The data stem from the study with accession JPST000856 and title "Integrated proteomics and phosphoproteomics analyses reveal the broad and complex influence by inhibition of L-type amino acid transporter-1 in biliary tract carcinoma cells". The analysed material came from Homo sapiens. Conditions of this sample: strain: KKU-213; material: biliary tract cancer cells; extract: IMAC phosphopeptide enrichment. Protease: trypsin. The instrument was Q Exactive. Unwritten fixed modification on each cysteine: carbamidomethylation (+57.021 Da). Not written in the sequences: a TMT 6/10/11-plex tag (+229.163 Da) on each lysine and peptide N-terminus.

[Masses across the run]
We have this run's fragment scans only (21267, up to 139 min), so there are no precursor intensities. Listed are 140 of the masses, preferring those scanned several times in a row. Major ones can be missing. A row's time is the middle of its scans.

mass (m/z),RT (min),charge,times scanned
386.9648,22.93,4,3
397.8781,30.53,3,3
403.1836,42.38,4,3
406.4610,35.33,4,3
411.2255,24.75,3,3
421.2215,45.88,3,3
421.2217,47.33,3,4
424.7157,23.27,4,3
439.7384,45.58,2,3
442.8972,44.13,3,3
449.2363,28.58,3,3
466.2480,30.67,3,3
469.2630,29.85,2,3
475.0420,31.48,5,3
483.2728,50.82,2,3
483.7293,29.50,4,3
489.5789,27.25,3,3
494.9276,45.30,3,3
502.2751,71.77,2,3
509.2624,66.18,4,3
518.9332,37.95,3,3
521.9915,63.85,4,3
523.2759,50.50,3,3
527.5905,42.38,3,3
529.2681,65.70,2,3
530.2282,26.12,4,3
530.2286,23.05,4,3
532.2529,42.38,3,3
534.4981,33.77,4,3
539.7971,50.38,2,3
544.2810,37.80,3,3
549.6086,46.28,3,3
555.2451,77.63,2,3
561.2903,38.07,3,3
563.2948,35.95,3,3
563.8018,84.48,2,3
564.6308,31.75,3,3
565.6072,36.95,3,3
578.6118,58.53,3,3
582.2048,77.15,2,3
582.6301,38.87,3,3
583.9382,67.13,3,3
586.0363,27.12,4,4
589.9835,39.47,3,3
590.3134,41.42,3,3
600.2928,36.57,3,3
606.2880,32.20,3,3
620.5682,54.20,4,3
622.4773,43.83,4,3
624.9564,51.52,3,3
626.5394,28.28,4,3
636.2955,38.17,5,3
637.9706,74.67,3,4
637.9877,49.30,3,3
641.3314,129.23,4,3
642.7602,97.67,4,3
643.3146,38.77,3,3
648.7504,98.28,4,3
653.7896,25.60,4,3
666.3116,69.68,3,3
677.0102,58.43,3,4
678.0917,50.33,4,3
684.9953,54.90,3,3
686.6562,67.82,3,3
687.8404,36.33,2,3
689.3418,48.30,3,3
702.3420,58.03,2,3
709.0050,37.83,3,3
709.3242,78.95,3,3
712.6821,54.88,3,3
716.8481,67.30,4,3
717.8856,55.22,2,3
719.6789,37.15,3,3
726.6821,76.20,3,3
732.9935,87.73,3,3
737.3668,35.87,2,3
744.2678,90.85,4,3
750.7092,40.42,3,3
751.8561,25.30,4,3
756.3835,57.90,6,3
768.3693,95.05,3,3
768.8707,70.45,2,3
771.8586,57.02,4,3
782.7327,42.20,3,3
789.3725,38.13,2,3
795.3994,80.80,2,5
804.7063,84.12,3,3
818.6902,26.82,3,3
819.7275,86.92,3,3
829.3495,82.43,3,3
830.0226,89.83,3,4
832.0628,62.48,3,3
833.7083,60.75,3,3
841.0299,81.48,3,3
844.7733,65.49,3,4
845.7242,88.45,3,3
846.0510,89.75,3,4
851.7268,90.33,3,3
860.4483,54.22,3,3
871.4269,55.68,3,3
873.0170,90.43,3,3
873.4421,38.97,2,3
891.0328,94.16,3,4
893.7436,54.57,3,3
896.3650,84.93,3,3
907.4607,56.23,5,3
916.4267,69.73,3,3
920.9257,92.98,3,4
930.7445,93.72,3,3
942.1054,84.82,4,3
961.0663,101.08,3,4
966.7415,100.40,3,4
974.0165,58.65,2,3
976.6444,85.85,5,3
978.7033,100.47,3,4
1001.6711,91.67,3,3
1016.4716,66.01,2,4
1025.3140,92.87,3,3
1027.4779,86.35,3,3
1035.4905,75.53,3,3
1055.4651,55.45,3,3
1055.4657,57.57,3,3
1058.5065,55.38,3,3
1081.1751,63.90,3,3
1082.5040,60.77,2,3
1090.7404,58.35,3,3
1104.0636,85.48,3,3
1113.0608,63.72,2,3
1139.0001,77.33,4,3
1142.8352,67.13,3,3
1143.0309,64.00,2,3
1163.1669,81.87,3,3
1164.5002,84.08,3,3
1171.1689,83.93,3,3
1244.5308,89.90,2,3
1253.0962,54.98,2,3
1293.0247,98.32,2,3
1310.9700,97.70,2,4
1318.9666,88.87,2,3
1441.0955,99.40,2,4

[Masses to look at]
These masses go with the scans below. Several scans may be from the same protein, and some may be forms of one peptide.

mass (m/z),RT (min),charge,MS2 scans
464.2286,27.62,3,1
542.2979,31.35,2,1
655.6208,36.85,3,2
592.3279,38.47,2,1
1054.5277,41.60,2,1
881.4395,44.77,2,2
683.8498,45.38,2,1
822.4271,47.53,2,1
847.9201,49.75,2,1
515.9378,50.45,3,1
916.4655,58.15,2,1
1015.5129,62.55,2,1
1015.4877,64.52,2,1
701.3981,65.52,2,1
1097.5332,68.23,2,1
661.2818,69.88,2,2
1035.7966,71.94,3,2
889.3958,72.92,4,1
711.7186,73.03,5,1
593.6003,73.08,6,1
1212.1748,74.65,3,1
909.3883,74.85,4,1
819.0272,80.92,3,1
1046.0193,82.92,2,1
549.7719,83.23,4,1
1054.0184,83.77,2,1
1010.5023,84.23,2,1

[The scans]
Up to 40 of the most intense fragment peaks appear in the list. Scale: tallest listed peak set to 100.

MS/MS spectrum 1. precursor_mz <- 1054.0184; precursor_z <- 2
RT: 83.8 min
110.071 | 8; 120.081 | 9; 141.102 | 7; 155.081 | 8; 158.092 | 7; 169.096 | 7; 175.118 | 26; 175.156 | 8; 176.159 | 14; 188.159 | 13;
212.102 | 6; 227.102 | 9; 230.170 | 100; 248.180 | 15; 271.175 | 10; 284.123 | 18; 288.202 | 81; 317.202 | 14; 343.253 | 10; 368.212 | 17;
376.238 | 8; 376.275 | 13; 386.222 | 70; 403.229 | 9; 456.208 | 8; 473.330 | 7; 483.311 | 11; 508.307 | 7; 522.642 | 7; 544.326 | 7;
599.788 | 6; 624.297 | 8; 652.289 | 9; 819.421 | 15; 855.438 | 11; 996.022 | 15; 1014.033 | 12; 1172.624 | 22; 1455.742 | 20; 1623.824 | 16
What each peak is: 175.118 -> y1 +R; 288.202 -> y2 +L; 403.229 -> y3 +D; 1172.624 -> y10; 1455.742 -> y13 +PAD; 1623.824 -> y15 +PA; 317.202 -> b1 +S; 652.289 -> b4 +S[+79.9663]PA; 158.092 -> y1-17; 271.175 -> y2-17; 386.222 -> b2-98; 456.208 -> a2; 624.297 -> a4; 141.102 -> internal PA-28; 169.096 -> internal PA; 284.123 -> internal PAD; 230.170 -> cleaved tag
ID: SS[+79.9663]PAPADIAQTVQEDLR
Estimated probability: 90%
Also possible: none

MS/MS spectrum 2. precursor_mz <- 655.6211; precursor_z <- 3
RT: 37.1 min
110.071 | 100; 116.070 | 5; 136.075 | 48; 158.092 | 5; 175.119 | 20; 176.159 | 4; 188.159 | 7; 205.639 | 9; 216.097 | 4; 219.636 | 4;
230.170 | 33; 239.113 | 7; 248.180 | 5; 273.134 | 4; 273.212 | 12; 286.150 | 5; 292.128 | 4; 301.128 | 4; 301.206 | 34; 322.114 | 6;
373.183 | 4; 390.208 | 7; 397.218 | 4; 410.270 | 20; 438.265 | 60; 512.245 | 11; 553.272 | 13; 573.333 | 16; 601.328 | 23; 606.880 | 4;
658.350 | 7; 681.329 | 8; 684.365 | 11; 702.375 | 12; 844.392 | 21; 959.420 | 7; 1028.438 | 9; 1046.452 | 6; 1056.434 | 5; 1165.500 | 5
What each peak is: 175.119 -> y1 +R; 390.208 -> y3 +SQ; 553.272 -> y4 +Y; 681.329 -> y5 +Q; 844.392 -> y6 +Y; 959.420 -> y7 +D; 301.206 -> b1 +A; 438.265 -> b2 +H; 219.636 -> b2^2; 601.328 -> b3 +Y; 702.375 -> b4 +T; 158.092 -> y1-17; 286.150 -> y2-17; 373.183 -> y3-17; 1028.438 -> y8-98; 1165.500 -> y9-98; 684.365 -> b4-18; 512.245 -> b7-98^2; 273.212 -> a1; 410.270 -> a2; 573.333 -> a3; 216.097 -> internal SQ; 239.113 -> internal TH; 273.134 -> internal HY-28; 292.128 -> internal YQ; 301.128 -> internal HY; 110.071 -> imm. H; 136.075 -> imm. Y; 230.170 -> cleaved tag
ID: AHYTHS[+79.9663]DYQYSQR
Estimated probability: 95%
Also possible: AHYT[+79.9663]HSDYQYSQR [5%]

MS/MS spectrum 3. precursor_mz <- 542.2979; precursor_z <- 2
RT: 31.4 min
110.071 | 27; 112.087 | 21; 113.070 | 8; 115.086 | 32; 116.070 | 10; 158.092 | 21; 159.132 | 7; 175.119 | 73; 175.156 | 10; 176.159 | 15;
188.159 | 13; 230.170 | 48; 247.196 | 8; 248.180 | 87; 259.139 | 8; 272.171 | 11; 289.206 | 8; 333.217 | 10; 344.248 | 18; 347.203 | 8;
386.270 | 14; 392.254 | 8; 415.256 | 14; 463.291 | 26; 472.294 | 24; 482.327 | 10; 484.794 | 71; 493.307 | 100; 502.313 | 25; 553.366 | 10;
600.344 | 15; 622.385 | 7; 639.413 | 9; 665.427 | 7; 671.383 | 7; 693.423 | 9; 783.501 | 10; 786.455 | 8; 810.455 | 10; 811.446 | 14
What each peak is: 175.119 -> y1 +R; 347.203 -> y3 +AT; 386.270 -> b1 +R; 158.092 -> y1-17; 259.139 -> y2-17; 600.344 -> y6-98; 482.327 -> b2-17; 553.366 -> b3-17; 639.413 -> b4-98; 493.307 -> precursor-98^2; 112.087 -> imm. R-17; 230.170 -> cleaved tag
ID: RLAS[+79.9663]ATR
Estimated probability: 45%
Also possible: none

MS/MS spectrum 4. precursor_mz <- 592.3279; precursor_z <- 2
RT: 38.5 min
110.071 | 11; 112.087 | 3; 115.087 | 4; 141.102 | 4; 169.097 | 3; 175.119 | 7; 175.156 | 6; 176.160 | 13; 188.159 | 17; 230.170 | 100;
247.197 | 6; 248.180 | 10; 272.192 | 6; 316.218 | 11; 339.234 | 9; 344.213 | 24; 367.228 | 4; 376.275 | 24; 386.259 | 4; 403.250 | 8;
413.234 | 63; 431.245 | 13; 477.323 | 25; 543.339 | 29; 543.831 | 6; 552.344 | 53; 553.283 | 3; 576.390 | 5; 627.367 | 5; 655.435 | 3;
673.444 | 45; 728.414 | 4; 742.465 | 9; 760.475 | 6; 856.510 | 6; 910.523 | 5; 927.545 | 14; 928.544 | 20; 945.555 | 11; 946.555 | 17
What each peak is: 376.275 -> y1 +K; 673.444 -> y4 +TVP; 344.213 -> b2 +GG; 655.435 -> y4-18; 742.465 -> y5-98; 413.234 -> b3-98; 316.218 -> a2; 543.339 -> precursor-98^2; 230.170 -> cleaved tag
ID: GGS[+79.9663]TVPK
Estimated probability: 55%
Also possible: GGST[+79.9663]VPK [35%]

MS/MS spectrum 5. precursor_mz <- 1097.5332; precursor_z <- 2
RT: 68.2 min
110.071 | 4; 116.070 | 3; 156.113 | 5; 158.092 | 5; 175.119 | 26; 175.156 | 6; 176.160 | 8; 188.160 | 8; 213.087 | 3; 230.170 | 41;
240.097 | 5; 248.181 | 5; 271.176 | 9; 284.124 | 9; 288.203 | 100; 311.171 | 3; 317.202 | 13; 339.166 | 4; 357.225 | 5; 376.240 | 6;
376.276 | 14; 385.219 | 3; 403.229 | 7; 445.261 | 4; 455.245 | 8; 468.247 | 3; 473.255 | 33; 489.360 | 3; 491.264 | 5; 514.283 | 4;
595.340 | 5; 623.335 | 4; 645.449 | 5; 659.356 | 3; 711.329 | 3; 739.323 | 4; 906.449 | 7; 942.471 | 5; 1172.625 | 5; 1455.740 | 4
Compared with scan 1, the neutral mass is about 87.03 Da heavier. Recurring here: that scan's b1, y1, y2, y3, y10 and y13. Shifted by that mass: scan 1's b4 to 739.323 (b5 here).
What each peak is: 175.119 -> y1 +R; 288.203 -> y2 +L; 403.229 -> y3 +D; 1172.625 -> y10; 1455.740 -> y13 +PAD; 317.202 -> b1 +S; 739.323 -> b5; 158.092 -> y1-17; 271.176 -> y2-17; 385.219 -> y3-18; 473.255 -> b3-98; 376.240 -> a2; 711.329 -> a5; 284.124 -> internal PAD; 468.247 -> internal PADIA; 230.170 -> cleaved tag
ID: SSS[+79.9663]PAPADIAQTVQEDLR
Estimated probability: 60%
Also possible: SSSPAPADIAQT[+79.9663]VQEDLR [20%]; SS[+79.9663]SPAPADIAQTVQEDLR [10%]

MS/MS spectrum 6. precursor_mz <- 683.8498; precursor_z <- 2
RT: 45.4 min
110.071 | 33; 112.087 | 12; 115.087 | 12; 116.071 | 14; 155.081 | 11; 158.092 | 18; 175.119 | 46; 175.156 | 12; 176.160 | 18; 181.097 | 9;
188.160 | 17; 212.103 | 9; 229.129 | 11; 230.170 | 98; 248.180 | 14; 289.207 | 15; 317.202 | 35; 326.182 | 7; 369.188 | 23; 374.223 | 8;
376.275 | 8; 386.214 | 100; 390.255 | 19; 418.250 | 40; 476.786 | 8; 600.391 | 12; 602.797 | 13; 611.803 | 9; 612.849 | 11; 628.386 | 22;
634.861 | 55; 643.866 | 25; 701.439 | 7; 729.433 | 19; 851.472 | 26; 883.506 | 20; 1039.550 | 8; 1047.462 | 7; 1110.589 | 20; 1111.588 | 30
What each peak is: 175.119 -> y1 +R; 386.214 -> y4 +PGG; 317.202 -> b1 +S; 418.250 -> b2 +T; 628.386 -> b4 +PL; 729.433 -> b5 +T; 158.092 -> y1-17; 369.188 -> y4-17; 851.472 -> y9-98; 883.506 -> b7-98; 289.207 -> a1; 390.255 -> a2; 600.391 -> a4; 701.439 -> a5; 634.861 -> precursor-98^2; 155.081 -> internal PG; 212.103 -> internal PGG; 112.087 -> imm. R-17; 230.170 -> cleaved tag
ID: STPLTAT[+79.9663]PGGR
Estimated probability: 98%
Also possible: none

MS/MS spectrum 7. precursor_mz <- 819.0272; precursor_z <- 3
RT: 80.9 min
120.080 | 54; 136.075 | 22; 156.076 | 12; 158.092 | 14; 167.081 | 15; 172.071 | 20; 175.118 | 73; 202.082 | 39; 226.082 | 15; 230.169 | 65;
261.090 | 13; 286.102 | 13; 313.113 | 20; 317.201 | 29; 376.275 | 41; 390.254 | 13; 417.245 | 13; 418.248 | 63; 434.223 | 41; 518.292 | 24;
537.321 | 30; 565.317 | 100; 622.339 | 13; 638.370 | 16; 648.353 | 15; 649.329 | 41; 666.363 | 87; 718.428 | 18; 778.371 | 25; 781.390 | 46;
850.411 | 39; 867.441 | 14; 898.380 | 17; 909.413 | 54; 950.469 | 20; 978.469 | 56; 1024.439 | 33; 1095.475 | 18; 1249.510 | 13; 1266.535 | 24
What each peak is: 175.118 -> y1 +R; 417.245 -> y3 +LE; 518.292 -> y4 +T; 649.329 -> y5 +M; 778.371 -> y6 +E; 909.413 -> y7 +M; 1024.439 -> y8 +D; 1095.475 -> y9 +A; 1266.535 -> y11 +GN; 317.201 -> b1 +S; 418.248 -> b2 +T; 565.317 -> b3 +F; 666.363 -> b4 +T; 781.390 -> b5 +D; 158.092 -> y1-17; 1249.510 -> y11-17; 648.353 -> b4-18; 850.411 -> b6-98; 978.469 -> b7-98; 390.254 -> a2; 537.321 -> a3; 638.370 -> a4; 172.071 -> internal GN; 261.090 -> internal ME; 120.080 -> imm. F; 230.169 -> cleaved tag
ID: STFTDS[+79.9663]QLGNADMEMTLER
Estimated probability: 99%
Also possible: none

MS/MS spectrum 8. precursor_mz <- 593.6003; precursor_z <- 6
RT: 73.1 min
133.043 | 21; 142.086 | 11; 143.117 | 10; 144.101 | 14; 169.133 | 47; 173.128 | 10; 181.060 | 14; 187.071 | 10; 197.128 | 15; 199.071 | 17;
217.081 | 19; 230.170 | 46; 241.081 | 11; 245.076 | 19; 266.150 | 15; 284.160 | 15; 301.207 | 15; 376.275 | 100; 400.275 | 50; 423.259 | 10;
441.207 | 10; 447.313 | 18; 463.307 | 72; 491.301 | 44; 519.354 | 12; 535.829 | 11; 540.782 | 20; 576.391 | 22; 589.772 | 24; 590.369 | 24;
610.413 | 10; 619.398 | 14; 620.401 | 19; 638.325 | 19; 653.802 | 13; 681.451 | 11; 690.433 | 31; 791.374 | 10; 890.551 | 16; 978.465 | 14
What each peak is: 376.275 -> y1 +K; 463.307 -> y2 +S; 576.391 -> y3 +L; 690.433 -> y4 +N; 890.551 -> y6 +SI; 441.207 -> b5^2; 589.772 -> b8-98^2; 653.802 -> b9-98^2; 266.150 -> internal PVS-18; 284.160 -> internal PVS; 133.043 -> imm. C(cam); 230.170 -> cleaved tag
ID: NVRS[+79.9663]DIS[+79.9663]DQEEDEESEGCPVSINLSK with an M+2 precursor
Estimated probability: 90%
Also possible: none

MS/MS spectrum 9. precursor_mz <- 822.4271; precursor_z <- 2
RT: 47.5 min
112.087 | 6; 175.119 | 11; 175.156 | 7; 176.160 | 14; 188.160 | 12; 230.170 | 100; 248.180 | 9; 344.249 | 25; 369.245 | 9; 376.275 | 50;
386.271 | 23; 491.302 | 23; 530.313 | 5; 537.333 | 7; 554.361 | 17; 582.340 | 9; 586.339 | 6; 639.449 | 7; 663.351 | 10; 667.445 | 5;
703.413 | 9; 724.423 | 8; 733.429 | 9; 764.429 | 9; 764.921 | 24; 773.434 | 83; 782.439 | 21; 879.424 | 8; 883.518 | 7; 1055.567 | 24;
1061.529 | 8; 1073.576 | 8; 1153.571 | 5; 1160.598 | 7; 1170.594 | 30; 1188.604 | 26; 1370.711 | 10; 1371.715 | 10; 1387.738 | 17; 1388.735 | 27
What each peak is: 376.275 -> y1 +K; 491.302 -> y2 +D; 663.351 -> y4 +GD; 879.424 -> y6 +SE; 386.271 -> b1 +R; 1061.529 -> y8-98; 1160.598 -> y9-98; 554.361 -> b3-98; 667.445 -> b4-98; 883.518 -> b6-98; 1055.567 -> b8-98; 1170.594 -> b9-98; 773.434 -> precursor-98^2; 112.087 -> imm. R-17; 230.170 -> cleaved tag
ID: RVS[+79.9663]ISEGDDK
Estimated probability: 95%
Also possible: none

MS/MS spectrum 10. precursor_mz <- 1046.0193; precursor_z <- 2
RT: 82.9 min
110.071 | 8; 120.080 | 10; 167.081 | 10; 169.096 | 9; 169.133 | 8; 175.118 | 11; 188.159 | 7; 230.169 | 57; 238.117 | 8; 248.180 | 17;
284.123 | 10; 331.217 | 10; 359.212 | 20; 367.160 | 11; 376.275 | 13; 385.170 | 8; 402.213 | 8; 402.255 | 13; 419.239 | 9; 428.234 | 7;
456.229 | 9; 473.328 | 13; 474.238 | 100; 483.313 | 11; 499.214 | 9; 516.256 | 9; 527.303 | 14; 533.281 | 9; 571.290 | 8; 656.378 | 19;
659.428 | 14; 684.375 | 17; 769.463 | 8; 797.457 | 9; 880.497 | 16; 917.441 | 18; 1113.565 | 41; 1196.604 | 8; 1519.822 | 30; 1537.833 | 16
What each peak is: 175.118 -> y1 +R; 419.239 -> y3 +PF; 533.281 -> y4 +N; 917.441 -> y8; 1113.565 -> y10 +PV; 359.212 -> b1 +E; 474.238 -> b2 +D; 571.290 -> b3 +P; 684.375 -> b4 +L; 797.457 -> b5 +L; 402.213 -> y3-17; 516.256 -> y4-17; 1196.604 -> y11-98; 1519.822 -> y14-98; 456.229 -> b2-18; 880.497 -> b6-98; 331.217 -> a1; 656.378 -> a4; 769.463 -> a5; 169.096 -> internal PA; 385.170 -> internal PASE; 499.214 -> internal PASEN; 120.080 -> imm. F; 230.169 -> cleaved tag
ID: EDPLLT[+79.9663]PVPASENPFR
Estimated probability: 99%
Also possible: none

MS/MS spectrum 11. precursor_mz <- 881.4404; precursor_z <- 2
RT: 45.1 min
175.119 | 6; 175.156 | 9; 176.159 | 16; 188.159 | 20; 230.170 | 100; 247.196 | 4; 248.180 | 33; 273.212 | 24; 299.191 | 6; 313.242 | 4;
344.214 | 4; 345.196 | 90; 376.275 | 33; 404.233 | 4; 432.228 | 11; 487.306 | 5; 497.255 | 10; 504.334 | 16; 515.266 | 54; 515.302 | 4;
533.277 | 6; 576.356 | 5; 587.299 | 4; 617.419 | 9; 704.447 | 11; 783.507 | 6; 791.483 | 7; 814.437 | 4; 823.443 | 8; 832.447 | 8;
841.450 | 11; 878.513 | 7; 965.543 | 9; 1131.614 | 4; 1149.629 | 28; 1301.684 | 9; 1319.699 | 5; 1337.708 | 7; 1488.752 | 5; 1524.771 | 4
What each peak is: 376.275 -> y1 +K; 504.334 -> y2 +Q; 617.419 -> y3 +L; 704.447 -> y4 +S; 791.483 -> y5 +S; 878.513 -> y6 +S; 965.543 -> y7 +S; 1149.629 -> y9 +PS; 345.196 -> b1 +N[+0.9840]; 487.306 -> y2-17; 1131.614 -> y9-18; 1319.699 -> y11-98; 515.266 -> b3-98; 832.447 -> precursor-98^2; 230.170 -> cleaved tag
ID: N[+0.9840]S[+79.9663]TPSSSSSLQK
Estimated probability: 90%
Also possible: none

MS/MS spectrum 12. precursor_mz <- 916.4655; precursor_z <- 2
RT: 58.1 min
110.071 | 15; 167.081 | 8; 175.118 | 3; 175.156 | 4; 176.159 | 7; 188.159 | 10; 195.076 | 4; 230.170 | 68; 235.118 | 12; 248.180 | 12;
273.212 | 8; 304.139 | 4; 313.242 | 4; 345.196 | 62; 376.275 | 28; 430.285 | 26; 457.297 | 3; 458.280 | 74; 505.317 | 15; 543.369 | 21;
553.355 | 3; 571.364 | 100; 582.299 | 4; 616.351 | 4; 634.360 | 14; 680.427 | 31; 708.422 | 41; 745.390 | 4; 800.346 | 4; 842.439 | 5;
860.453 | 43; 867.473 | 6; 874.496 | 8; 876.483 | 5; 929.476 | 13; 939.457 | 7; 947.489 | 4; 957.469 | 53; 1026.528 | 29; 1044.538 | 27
What each peak is: 376.275 -> y1 +K; 505.317 -> y2 +E; 634.360 -> y3 +E; 860.453 -> y5 +PE; 345.196 -> b1 +D; 458.280 -> b2 +L; 571.364 -> b3 +L; 708.422 -> b4 +H; 616.351 -> y3-18; 745.390 -> y4-18; 842.439 -> y5-18; 929.476 -> y6-98; 1026.528 -> y7-98; 582.299 -> y8-98^2; 553.355 -> b3-18; 874.496 -> b6-98; 430.285 -> a2; 543.369 -> a3; 680.427 -> a4; 867.473 -> precursor-98^2; 235.118 -> internal HP; 110.071 -> imm. H; 230.170 -> cleaved tag
ID: DLLHPS[+79.9663]PEEEK
Estimated probability: 99%
Also possible: none

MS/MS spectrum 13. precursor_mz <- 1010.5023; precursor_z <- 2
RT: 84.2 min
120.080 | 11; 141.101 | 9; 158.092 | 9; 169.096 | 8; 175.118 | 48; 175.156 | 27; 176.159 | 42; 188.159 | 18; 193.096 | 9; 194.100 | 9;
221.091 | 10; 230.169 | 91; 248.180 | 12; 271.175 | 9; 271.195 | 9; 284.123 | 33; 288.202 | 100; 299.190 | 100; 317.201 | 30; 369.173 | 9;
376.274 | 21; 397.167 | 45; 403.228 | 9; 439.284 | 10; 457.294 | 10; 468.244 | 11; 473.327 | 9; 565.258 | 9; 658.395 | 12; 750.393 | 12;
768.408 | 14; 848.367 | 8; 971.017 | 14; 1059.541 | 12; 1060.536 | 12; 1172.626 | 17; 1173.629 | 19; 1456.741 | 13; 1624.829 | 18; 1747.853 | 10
Relative to scan 1, this peptide measures about 87.03 Da lighter. The peaks in common include that scan's y1, y2, y3 and y10. Moved by the same mass: scan 1's b4 to 565.258 (b3 here).
What each peak is: 175.118 -> y1 +R; 288.202 -> y2 +L; 403.228 -> y3 +D; 1059.541 -> y9; 1172.626 -> y10 +I; 397.167 -> b1 +S[+79.9663]; 565.258 -> b3 +PA; 848.367 -> b6 +PAD; 158.092 -> y1-17; 271.175 -> y2-17; 750.393 -> b6-98; 369.173 -> a1; 284.123 -> internal PAD; 468.244 -> internal PADIA; 230.169 -> cleaved tag; 1060.536 -> y9+i; 1173.629 -> y10+i
ID: S[+79.9663]PAPADIAQTVQEDLR
Estimated probability: 90%
Also possible: none

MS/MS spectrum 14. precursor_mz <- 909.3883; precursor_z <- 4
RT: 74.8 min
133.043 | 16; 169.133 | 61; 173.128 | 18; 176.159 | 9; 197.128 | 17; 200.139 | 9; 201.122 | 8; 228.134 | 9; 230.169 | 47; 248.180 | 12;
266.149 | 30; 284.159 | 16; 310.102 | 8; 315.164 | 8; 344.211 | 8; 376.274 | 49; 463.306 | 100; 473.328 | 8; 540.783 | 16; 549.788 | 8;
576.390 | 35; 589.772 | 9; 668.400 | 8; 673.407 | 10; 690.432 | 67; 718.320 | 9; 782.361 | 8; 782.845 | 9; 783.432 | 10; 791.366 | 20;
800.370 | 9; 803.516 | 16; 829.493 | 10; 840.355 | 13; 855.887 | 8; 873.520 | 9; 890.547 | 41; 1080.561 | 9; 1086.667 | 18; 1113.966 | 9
What each peak is: 376.274 -> y1 +K; 463.306 -> y2 +S; 576.390 -> y3 +L; 690.432 -> y4 +N; 803.516 -> y5 +I; 890.547 -> y6 +S; 1086.667 -> y8 +PV; 344.211 -> b1 +N; 673.407 -> y4-17; 873.520 -> y6-17; 668.400 -> b4-98; 783.432 -> b5-98; 589.772 -> b8-98^2; 718.320 -> b10-98^2; 782.845 -> b11-98^2; 840.355 -> b12-98^2; 169.133 -> internal PV-28; 173.128 -> internal SI-28; 197.128 -> internal PV; 200.139 -> internal IN-28; 201.122 -> internal SI; 228.134 -> internal IN; 266.149 -> internal PVS-18; 284.159 -> internal PVS; 315.164 -> internal SIN; 133.043 -> imm. C(cam); 230.169 -> cleaved tag
ID: NVRS[+79.9663]DIS[+79.9663]DQEEDEES[+79.9663]EGCPVSINLSK
Estimated probability: 90%
Also possible: none

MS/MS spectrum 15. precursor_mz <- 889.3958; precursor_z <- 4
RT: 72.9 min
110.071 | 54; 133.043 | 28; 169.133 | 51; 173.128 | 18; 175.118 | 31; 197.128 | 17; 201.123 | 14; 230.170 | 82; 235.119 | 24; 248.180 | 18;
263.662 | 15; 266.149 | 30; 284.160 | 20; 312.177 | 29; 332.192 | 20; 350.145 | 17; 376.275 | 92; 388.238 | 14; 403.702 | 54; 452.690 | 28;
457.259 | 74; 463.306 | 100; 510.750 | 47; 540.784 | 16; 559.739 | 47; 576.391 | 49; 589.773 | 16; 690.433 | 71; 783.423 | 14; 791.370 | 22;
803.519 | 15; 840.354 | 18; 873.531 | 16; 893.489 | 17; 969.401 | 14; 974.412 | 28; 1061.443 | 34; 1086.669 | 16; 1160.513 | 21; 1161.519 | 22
Compared with scan 14, this peptide measures about 79.97 Da lighter. Shared peaks include that scan's y1, y2, y3, y4, y5 and y8.
What each peak is: 376.275 -> y1 +K; 463.306 -> y2 +S; 576.391 -> y3 +L; 690.433 -> y4 +N; 803.519 -> y5 +I; 1086.669 -> y8 +PVS; 783.423 -> b5-98; 589.773 -> b8-98^2; 840.354 -> b12-98^2; 969.401 -> b14-98^2; 266.149 -> internal PVS-18; 284.160 -> internal PVS; 133.043 -> imm. C(cam); 230.170 -> cleaved tag
ID: NVRS[+79.9663]DIS[+79.9663]DQEEDEESEGCPVSINLSK
Estimated probability: 90%
Also possible: none

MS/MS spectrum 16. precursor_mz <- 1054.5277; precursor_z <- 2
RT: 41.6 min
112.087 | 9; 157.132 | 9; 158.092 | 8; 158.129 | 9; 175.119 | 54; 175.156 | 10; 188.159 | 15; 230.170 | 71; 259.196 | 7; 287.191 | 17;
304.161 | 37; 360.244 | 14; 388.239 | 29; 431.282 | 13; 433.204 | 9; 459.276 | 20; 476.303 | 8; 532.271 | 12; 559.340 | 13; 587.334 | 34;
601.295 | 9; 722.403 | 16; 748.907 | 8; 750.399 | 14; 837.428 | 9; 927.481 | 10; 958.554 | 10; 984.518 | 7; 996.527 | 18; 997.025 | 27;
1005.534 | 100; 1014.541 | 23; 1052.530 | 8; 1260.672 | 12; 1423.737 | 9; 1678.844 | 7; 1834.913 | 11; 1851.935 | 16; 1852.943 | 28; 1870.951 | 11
What each peak is: 175.119 -> y1 +R; 304.161 -> y2 +E; 433.204 -> y3 +E; 532.271 -> y4 +V; 287.191 -> b1 +G; 388.239 -> b2 +T; 459.276 -> b3 +A; 587.334 -> b4 +Q; 750.399 -> b5 +Y; 837.428 -> b6 +S; 158.092 -> y1-17; 601.295 -> y5-98; 958.554 -> y6-98; 1260.672 -> y9-98; 1423.737 -> y10-98; 259.196 -> a1; 360.244 -> a2; 431.282 -> a3; 559.340 -> a4; 722.403 -> a5; 1005.534 -> precursor-98^2; 112.087 -> imm. R-17; 230.170 -> cleaved tag
ID: GTAQYSSQKS[+79.9663]VEER
Estimated probability: 99%
Also possible: none

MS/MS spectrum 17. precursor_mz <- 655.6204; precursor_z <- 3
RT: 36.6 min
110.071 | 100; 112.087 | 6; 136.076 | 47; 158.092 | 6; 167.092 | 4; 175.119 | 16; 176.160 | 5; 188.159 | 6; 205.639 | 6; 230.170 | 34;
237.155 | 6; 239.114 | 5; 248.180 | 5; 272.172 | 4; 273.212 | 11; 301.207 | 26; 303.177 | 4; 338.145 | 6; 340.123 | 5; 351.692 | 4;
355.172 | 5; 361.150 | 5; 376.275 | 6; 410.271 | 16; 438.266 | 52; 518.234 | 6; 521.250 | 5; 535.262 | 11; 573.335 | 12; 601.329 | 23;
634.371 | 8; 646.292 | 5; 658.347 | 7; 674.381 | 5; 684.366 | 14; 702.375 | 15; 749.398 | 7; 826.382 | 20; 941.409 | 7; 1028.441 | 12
The same precursor as scan 2. A modification may sit on another residue here, which would move the fragments between the two sites. The peaks in common include scan 2's b1, b2, b3, b4 and y1.
What each peak is: 175.119 -> y1 +R; 303.177 -> y2 +Q; 301.207 -> b1 +A; 438.266 -> b2 +H; 601.329 -> b3 +Y; 702.375 -> b4 +T; 351.692 -> b4^2; 521.250 -> b7^2 +HSD; 158.092 -> y1-17; 535.262 -> y4-98; 826.382 -> y6-98; 941.409 -> y7-98; 1028.441 -> y8-98; 684.366 -> b4-18; 273.212 -> a1; 410.271 -> a2; 573.335 -> a3; 674.381 -> a4; 239.114 -> internal TH; 340.123 -> internal HSD; 110.071 -> imm. H; 112.087 -> imm. R-17; 136.076 -> imm. Y; 230.170 -> cleaved tag
ID: AHYTHSDYQYS[+79.9663]QR
Estimated probability: 99%
Also possible: none

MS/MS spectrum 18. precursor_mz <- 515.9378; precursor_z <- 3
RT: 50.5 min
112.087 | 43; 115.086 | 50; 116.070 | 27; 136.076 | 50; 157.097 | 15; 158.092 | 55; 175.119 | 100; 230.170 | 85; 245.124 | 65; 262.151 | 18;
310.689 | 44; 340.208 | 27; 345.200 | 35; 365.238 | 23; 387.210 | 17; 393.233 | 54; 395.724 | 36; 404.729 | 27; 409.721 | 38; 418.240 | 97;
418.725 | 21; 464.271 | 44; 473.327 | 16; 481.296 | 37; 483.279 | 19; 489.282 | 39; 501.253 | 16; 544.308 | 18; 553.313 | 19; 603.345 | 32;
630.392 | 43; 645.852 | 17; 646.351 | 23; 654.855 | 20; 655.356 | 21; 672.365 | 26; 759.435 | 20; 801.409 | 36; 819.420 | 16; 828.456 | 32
What each peak is: 175.119 -> y1 +R; 262.151 -> y2 +S; 418.240 -> y4 +GV; 630.392 -> y6 +IV; 759.435 -> y7 +E; 393.233 -> b1 +Y; 464.271 -> b2 +A; 310.689 -> b3^2 +R; 158.092 -> y1-17; 245.124 -> y2-17; 828.456 -> y8-98; 603.345 -> b3-17; 345.200 -> b4-98^2; 409.721 -> b5-98^2; 544.308 -> b8-98^2; 365.238 -> a1; 483.279 -> precursor-98^3; 157.097 -> internal VG; 112.087 -> imm. R-17; 136.076 -> imm. Y; 230.170 -> cleaved tag
ID: YARS[+79.9663]EIVGVSR
Estimated probability: 99%
Also possible: none

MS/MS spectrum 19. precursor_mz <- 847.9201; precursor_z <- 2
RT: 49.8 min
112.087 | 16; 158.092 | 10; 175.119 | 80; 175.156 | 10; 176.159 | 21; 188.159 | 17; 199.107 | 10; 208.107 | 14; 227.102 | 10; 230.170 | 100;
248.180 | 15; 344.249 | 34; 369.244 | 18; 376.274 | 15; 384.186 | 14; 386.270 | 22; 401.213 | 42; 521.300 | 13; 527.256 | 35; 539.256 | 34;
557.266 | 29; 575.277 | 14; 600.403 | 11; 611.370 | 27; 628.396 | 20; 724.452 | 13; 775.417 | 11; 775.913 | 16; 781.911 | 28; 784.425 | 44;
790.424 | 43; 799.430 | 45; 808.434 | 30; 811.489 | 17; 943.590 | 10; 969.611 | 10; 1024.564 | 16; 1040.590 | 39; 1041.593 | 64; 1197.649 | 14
What each peak is: 175.119 -> y1 +R; 401.213 -> y3 +PE; 386.270 -> b1 +R; 628.396 -> b3 +LE; 1040.590 -> b7; 158.092 -> y1-17; 384.186 -> y3-17; 557.266 -> y5-98; 611.370 -> b3-17; 724.452 -> b4-17; 811.489 -> b5-17; 600.403 -> a3; 112.087 -> imm. R-17; 230.170 -> cleaved tag
ID: RLEISPDSS[+79.9663]PER
Estimated probability: 80%
Also possible: RLEISPDS[+79.9663]SPER [5%]

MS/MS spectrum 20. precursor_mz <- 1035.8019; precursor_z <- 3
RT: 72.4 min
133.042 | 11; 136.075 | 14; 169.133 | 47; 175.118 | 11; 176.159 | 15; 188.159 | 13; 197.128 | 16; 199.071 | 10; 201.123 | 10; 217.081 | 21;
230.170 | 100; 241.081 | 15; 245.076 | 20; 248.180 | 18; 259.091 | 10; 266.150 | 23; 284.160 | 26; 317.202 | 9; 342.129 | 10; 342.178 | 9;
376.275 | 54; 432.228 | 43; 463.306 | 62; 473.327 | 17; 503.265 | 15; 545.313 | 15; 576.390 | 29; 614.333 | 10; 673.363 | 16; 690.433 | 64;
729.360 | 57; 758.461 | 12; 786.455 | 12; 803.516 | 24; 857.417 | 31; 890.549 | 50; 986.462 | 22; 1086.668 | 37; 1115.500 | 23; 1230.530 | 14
Against scan 15, this peptide measures about 449.17 Da lighter. Recurring here: that scan's y1, y2, y3, y4, y5 and y8.
What each peak is: 376.275 -> y1 +K; 463.306 -> y2 +S; 576.390 -> y3 +L; 690.433 -> y4 +N; 803.516 -> y5 +I; 890.549 -> y6 +S; 1086.668 -> y8 +PV; 317.202 -> b1 +S; 432.228 -> b2 +D; 545.313 -> b3 +I; 614.333 -> b4-98; 729.360 -> b5-98; 857.417 -> b6-98; 986.462 -> b7-98; 1115.500 -> b8-98; 1230.530 -> b9-98; 169.133 -> internal PV-28; 197.128 -> internal PV; 199.071 -> internal ES-18; 201.123 -> internal SI; 217.081 -> internal ES; 241.081 -> internal EE-18; 245.076 -> internal ED; 259.091 -> internal EE; 266.150 -> internal PVS-18; 284.160 -> internal PVS; 133.042 -> imm. C(cam); 230.170 -> cleaved tag
ID: SDIS[+79.9663]DQEEDEESEGCPVSINLSK
Estimated probability: 99%
Also possible: none

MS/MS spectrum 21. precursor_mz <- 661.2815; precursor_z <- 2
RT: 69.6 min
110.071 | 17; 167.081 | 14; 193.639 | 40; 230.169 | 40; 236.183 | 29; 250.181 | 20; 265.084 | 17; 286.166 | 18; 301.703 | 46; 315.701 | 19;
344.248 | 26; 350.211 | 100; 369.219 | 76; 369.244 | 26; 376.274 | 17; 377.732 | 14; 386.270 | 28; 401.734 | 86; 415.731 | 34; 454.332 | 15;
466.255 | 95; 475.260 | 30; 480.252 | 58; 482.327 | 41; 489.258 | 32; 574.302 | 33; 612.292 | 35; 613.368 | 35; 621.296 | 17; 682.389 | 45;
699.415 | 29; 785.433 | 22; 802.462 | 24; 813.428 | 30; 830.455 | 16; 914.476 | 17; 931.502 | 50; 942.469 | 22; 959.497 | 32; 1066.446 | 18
What each peak is: 265.084 -> y2 +MD; 386.270 -> b1 +R; 482.327 -> b2-17; 613.368 -> b3-17; 699.415 -> b4-98; 350.211 -> b4-98^2; 830.455 -> b5-98; 415.731 -> b5-98^2; 959.497 -> b6-98; 480.252 -> b6-98^2; 612.292 -> precursor-98^2; 230.169 -> cleaved tag
ID: RLMS[+79.9663]MEMD
Estimated probability: 99%
Also possible: none

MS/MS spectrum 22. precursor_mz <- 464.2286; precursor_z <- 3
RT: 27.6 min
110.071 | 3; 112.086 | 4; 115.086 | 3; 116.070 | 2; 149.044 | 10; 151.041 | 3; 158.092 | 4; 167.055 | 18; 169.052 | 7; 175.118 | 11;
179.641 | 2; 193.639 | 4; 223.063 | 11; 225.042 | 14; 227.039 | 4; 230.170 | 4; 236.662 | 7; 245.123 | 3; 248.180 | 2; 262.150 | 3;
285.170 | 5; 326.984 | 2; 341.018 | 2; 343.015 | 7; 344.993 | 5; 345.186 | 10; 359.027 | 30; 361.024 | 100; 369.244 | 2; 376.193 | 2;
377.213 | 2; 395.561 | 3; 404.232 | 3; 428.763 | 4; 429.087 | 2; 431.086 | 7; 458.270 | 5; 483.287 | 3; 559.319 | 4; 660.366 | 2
What each peak is: 175.118 -> y1 +R; 262.150 -> y2 +S; 193.639 -> b1^2 +R; 158.092 -> y1-17; 245.123 -> y2-17; 345.186 -> y3-64; 458.270 -> y4-64; 559.319 -> y5-64; 660.366 -> y6-64; 483.287 -> b2-17; 285.170 -> b3-98^2; 112.086 -> imm. R-17; 230.170 -> cleaved tag
ID: RNS[+79.9663]TTIM[+15.9949]SR
Estimated probability: 70%
Also possible: RNSTT[+79.9663]IM[+15.9949]SR [10%]; RNST[+79.9663]TIM[+15.9949]SR [5%]

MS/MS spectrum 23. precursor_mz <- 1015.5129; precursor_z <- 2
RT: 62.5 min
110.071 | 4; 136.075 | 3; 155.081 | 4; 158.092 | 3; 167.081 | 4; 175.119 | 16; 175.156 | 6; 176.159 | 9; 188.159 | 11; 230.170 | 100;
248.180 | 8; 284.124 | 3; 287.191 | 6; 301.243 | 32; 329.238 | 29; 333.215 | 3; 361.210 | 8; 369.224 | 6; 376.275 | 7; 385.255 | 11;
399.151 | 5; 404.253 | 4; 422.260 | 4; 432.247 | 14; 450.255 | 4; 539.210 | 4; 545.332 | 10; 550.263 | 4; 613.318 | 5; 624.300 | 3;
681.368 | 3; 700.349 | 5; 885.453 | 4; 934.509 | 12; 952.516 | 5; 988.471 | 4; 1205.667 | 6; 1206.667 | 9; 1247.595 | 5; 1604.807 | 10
What each peak is: 175.119 -> y1 +R; 385.255 -> y3 +PL; 329.238 -> b1 +V; 885.453 -> b7; 158.092 -> y1-17; 934.509 -> y9-98; 1205.667 -> y12-98; 301.243 -> a1; 284.124 -> internal PGE; 399.151 -> internal PGED; 230.170 -> cleaved tag; 1206.667 -> y12-98+i
ID: VPGEDGTLPPTQGS[+79.9663]PLR
Estimated probability: 75%
Also possible: VPGEDGTLPPT[+79.9663]QGSPLR [10%]

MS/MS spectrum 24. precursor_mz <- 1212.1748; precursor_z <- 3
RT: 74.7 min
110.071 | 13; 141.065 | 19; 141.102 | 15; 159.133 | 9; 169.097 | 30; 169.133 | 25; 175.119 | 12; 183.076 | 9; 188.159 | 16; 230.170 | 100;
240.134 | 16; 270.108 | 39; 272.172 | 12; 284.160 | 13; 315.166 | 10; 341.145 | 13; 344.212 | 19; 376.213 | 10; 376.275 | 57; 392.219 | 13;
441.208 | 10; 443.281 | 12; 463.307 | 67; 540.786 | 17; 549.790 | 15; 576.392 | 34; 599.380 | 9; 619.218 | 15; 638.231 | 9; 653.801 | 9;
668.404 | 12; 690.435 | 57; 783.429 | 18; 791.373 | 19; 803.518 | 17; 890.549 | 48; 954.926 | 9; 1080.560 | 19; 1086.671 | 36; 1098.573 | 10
Same neutral mass as scan 14, in a different charge state and at about the same time. Shared peaks include scan 14's b1, y1, y2, y3, y4, y5, y6 and y8.
What each peak is: 376.275 -> y1 +K; 463.307 -> y2 +S; 576.392 -> y3 +L; 690.435 -> y4 +N; 803.518 -> y5 +I; 890.549 -> y6 +S; 1086.671 -> y8 +PV; 344.212 -> b1 +N; 443.281 -> b2 +V; 599.380 -> b3 +R; 441.208 -> b5^2 +S[+79.9663]D; 791.373 -> y12-18^2; 668.404 -> b4-98; 783.429 -> b5-98; 392.219 -> b5-98^2; 653.801 -> b9-98^2; 284.160 -> internal PVS; 315.166 -> internal SIN; 230.170 -> cleaved tag
ID: NVRS[+79.9663]DIS[+79.9663]DQEEDEES[+79.9663]EGCPVSINLSK
Estimated probability: 95%
Also possible: none

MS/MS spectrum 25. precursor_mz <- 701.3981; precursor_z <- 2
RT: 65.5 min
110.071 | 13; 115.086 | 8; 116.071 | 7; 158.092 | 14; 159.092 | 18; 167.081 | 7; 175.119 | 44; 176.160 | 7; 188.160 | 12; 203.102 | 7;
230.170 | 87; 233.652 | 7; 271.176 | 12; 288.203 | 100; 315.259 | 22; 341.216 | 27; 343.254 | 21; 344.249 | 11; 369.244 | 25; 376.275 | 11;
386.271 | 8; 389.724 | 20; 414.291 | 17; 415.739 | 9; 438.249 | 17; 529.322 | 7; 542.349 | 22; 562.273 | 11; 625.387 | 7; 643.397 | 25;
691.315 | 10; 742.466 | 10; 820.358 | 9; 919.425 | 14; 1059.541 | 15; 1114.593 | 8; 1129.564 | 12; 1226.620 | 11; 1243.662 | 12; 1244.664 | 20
Against scan 13, the neutral mass is about 618.21 Da lighter. Shared peaks include scan 13's y1, y2 and y9.
What each peak is: 175.119 -> y1 +R; 288.203 -> y2 +L; 1059.541 -> y9; 343.254 -> b1 +I; 414.291 -> b2 +A; 542.349 -> b3 +Q; 643.397 -> b4 +T; 742.466 -> b5 +V; 1114.593 -> b8 +QED; 158.092 -> y1-17; 271.176 -> y2-17; 625.387 -> b4-18; 315.259 -> a1; 230.170 -> cleaved tag
ID: IAQTVQEDLR
Estimated probability: 99%
Also possible: none

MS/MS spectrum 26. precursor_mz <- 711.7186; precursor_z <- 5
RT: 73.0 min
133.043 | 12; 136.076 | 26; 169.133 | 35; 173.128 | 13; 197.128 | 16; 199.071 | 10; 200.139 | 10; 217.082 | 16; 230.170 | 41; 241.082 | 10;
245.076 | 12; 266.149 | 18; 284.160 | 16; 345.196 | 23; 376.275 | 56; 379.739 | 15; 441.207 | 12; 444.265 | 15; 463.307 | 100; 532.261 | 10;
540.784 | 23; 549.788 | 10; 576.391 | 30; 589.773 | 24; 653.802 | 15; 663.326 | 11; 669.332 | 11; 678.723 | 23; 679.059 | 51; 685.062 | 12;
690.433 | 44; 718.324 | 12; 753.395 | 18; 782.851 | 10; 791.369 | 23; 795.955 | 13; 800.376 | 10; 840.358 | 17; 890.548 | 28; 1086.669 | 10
The same neutral mass as scan 15, at another charge and at about the same time. The peaks in common include scan 15's y1, y2, y3, y4 and y8.
What each peak is: 376.275 -> y1 +K; 463.307 -> y2 +S; 576.391 -> y3 +L; 690.433 -> y4 +N; 890.548 -> y6 +SI; 1086.669 -> y8 +PV; 441.207 -> b5^2; 532.261 -> b7-98^2; 589.773 -> b8-98^2; 653.802 -> b9-98^2; 718.324 -> b10-98^2; 782.851 -> b11-98^2; 840.358 -> b12-98^2; 169.133 -> internal PV-28; 197.128 -> internal PV; 199.071 -> internal ES-18; 217.082 -> internal ES; 245.076 -> internal ED; 266.149 -> internal PVS-18; 284.160 -> internal PVS; 133.043 -> imm. C(cam); 230.170 -> cleaved tag
ID: NVRS[+79.9663]DIS[+79.9663]DQEEDEESEGCPVSINLSK
Estimated probability: 99%
Also possible: none

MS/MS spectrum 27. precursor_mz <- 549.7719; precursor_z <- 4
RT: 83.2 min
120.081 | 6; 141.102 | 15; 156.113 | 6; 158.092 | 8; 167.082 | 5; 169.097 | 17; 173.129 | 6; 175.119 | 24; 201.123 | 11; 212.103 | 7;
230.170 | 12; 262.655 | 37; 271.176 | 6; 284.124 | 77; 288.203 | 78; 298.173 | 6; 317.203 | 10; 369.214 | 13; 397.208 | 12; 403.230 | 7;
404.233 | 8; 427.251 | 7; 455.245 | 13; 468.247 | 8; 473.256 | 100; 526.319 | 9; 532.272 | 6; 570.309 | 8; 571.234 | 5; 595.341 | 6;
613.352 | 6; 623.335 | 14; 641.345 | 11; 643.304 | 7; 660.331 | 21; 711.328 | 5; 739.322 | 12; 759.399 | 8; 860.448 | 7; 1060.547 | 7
What each peak is: 175.119 -> y1 +R; 288.203 -> y2 +L; 403.230 -> y3 +D; 532.272 -> y4 +E; 660.331 -> y5 +Q; 759.399 -> y6 +V; 860.448 -> y7 +T; 317.203 -> b1 +S; 404.233 -> b2 +S; 571.234 -> b3 +S[+79.9663]; 739.322 -> b5 +PA; 158.092 -> y1-17; 271.176 -> y2-17; 643.304 -> y5-17; 473.256 -> b3-98; 570.309 -> b4-98; 641.345 -> b5-98; 711.328 -> a5; 141.102 -> internal PA-28; 169.097 -> internal PA; 173.129 -> internal TV-28; 201.123 -> internal TV; 284.124 -> internal PAD; 397.208 -> internal PADI; 468.247 -> internal PADIA; 230.170 -> cleaved tag
ID: SSS[+79.9663]PAPADIAQTVQEDLR with an M+2 precursor
Estimated probability: 95%
Also possible: none

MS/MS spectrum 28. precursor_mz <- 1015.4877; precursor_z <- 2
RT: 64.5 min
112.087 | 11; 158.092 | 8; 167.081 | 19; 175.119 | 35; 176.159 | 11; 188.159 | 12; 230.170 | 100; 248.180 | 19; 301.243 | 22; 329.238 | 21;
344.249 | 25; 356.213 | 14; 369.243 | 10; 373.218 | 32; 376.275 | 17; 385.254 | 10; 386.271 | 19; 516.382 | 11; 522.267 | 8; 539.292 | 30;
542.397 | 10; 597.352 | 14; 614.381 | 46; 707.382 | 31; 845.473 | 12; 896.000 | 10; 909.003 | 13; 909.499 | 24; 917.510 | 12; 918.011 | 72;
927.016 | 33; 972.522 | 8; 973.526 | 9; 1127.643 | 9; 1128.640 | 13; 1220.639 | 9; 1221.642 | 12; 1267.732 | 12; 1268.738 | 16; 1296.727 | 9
What each peak is: 175.119 -> y1 +R; 373.218 -> y3 +PT; 386.271 -> b1 +R; 614.381 -> b3 +ID; 158.092 -> y1-17; 539.292 -> y5-98; 707.382 -> y7-98; 597.352 -> b3-17; 845.473 -> b5-17; 1127.643 -> b8-98; 112.087 -> imm. R-17; 230.170 -> cleaved tag
ID: RIDFTPVS[+79.9663]PAPS[+79.9663]PTR
Estimated probability: 80%
Also possible: RIDFT[+79.9663]PVSPAPS[+79.9663]PTR [10%]

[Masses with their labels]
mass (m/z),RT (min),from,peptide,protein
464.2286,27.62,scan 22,RNS[+79.9663]TTIM[+15.9949]SR (site uncertain),PABIR2
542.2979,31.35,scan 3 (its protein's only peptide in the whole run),RLAS[+79.9663]ATR (only a guess),"TJAP1, if the peptide is right (rests on one peptide)"
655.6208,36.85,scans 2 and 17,AHYTHSDYQYS[+79.9663]QR,PKP2
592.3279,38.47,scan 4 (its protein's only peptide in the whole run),GGS[+79.9663]TVPK (site uncertain),SLC39A7 (rests on one peptide)
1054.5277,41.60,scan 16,GTAQYSSQKS[+79.9663]VEER,PKP2
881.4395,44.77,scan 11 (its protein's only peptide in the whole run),N[+0.9840]S[+79.9663]TPSSSSSLQK,SENP1 (rests on one peptide)
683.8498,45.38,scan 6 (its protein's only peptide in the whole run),STPLTAT[+79.9663]PGGR,VTI1B (rests on one peptide)
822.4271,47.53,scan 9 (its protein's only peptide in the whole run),RVS[+79.9663]ISEGDDK,FBL (rests on one peptide)
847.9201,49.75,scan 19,RLEISPDSS[+79.9663]PER (site uncertain),PKP2
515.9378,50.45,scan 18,YARS[+79.9663]EIVGVSR,PKP2
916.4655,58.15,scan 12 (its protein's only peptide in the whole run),DLLHPS[+79.9663]PEEEK,RPS27 (rests on one peptide)
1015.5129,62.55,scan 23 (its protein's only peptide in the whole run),VPGEDGTLPPTQGS[+79.9663]PLR (site uncertain),ICE1 (rests on one peptide)
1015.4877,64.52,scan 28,RIDFTPVS[+79.9663]PAPS[+79.9663]PTR (site uncertain),PABIR2
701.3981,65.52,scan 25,IAQTVQEDLR,G3BP1
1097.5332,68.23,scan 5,SSS[+79.9663]PAPADIAQTVQEDLR (site uncertain),G3BP1
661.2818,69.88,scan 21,RLMS[+79.9663]MEMD,PTGFRN
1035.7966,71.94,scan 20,SDIS[+79.9663]DQEEDEESEGCPVSINLSK,PCM1
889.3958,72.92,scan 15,NVRS[+79.9663]DIS[+79.9663]DQEEDEESEGCPVSINLSK,PCM1
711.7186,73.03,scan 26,NVRS[+79.9663]DIS[+79.9663]DQEEDEESEGCPVSINLSK,PCM1
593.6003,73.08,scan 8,NVRS[+79.9663]DIS[+79.9663]DQEEDEESEGCPVSINLSK with an M+2 precursor,PCM1
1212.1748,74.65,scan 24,NVRS[+79.9663]DIS[+79.9663]DQEEDEES[+79.9663]EGCPVSINLSK,PCM1
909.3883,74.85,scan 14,NVRS[+79.9663]DIS[+79.9663]DQEEDEES[+79.9663]EGCPVSINLSK,PCM1
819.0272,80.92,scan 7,STFTDS[+79.9663]QLGNADMEMTLER,PKP2
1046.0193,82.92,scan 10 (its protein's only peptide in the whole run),EDPLLT[+79.9663]PVPASENPFR,GNG2 (rests on one peptide)
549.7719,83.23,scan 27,SSS[+79.9663]PAPADIAQTVQEDLR with an M+2 precursor,G3BP1
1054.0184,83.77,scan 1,SS[+79.9663]PAPADIAQTVQEDLR,G3BP1
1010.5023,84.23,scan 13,S[+79.9663]PAPADIAQTVQEDLR,G3BP1

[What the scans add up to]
- Scans 1, 5, 13, 25 and 27: 4 peptides of Ras GTPase-activating protein-binding protein 1 (G3BP1, Q13283). These scans cover residues 230-247 of its 466 residues.
- Scans 2, 7, 16, 17, 18 and 19: 5 peptides of Plakophilin-2 (PKP2, Q99959). These scans cover residues 126-139, 147-171, 194-204 and 337-355 of its 881 residues.
- Scans 8, 14, 15, 20, 24 and 26: 2 peptides of Pericentriolar material 1 protein (PCM1, Q15154). These scans cover residues 1762-1787 of its 2024 residues.
- Scans 22 and 28: 2 peptides of PABIR family member 2 (PABIR2, Q7Z309). These scans cover residues 48-56 and 108-122 of its 247 residues.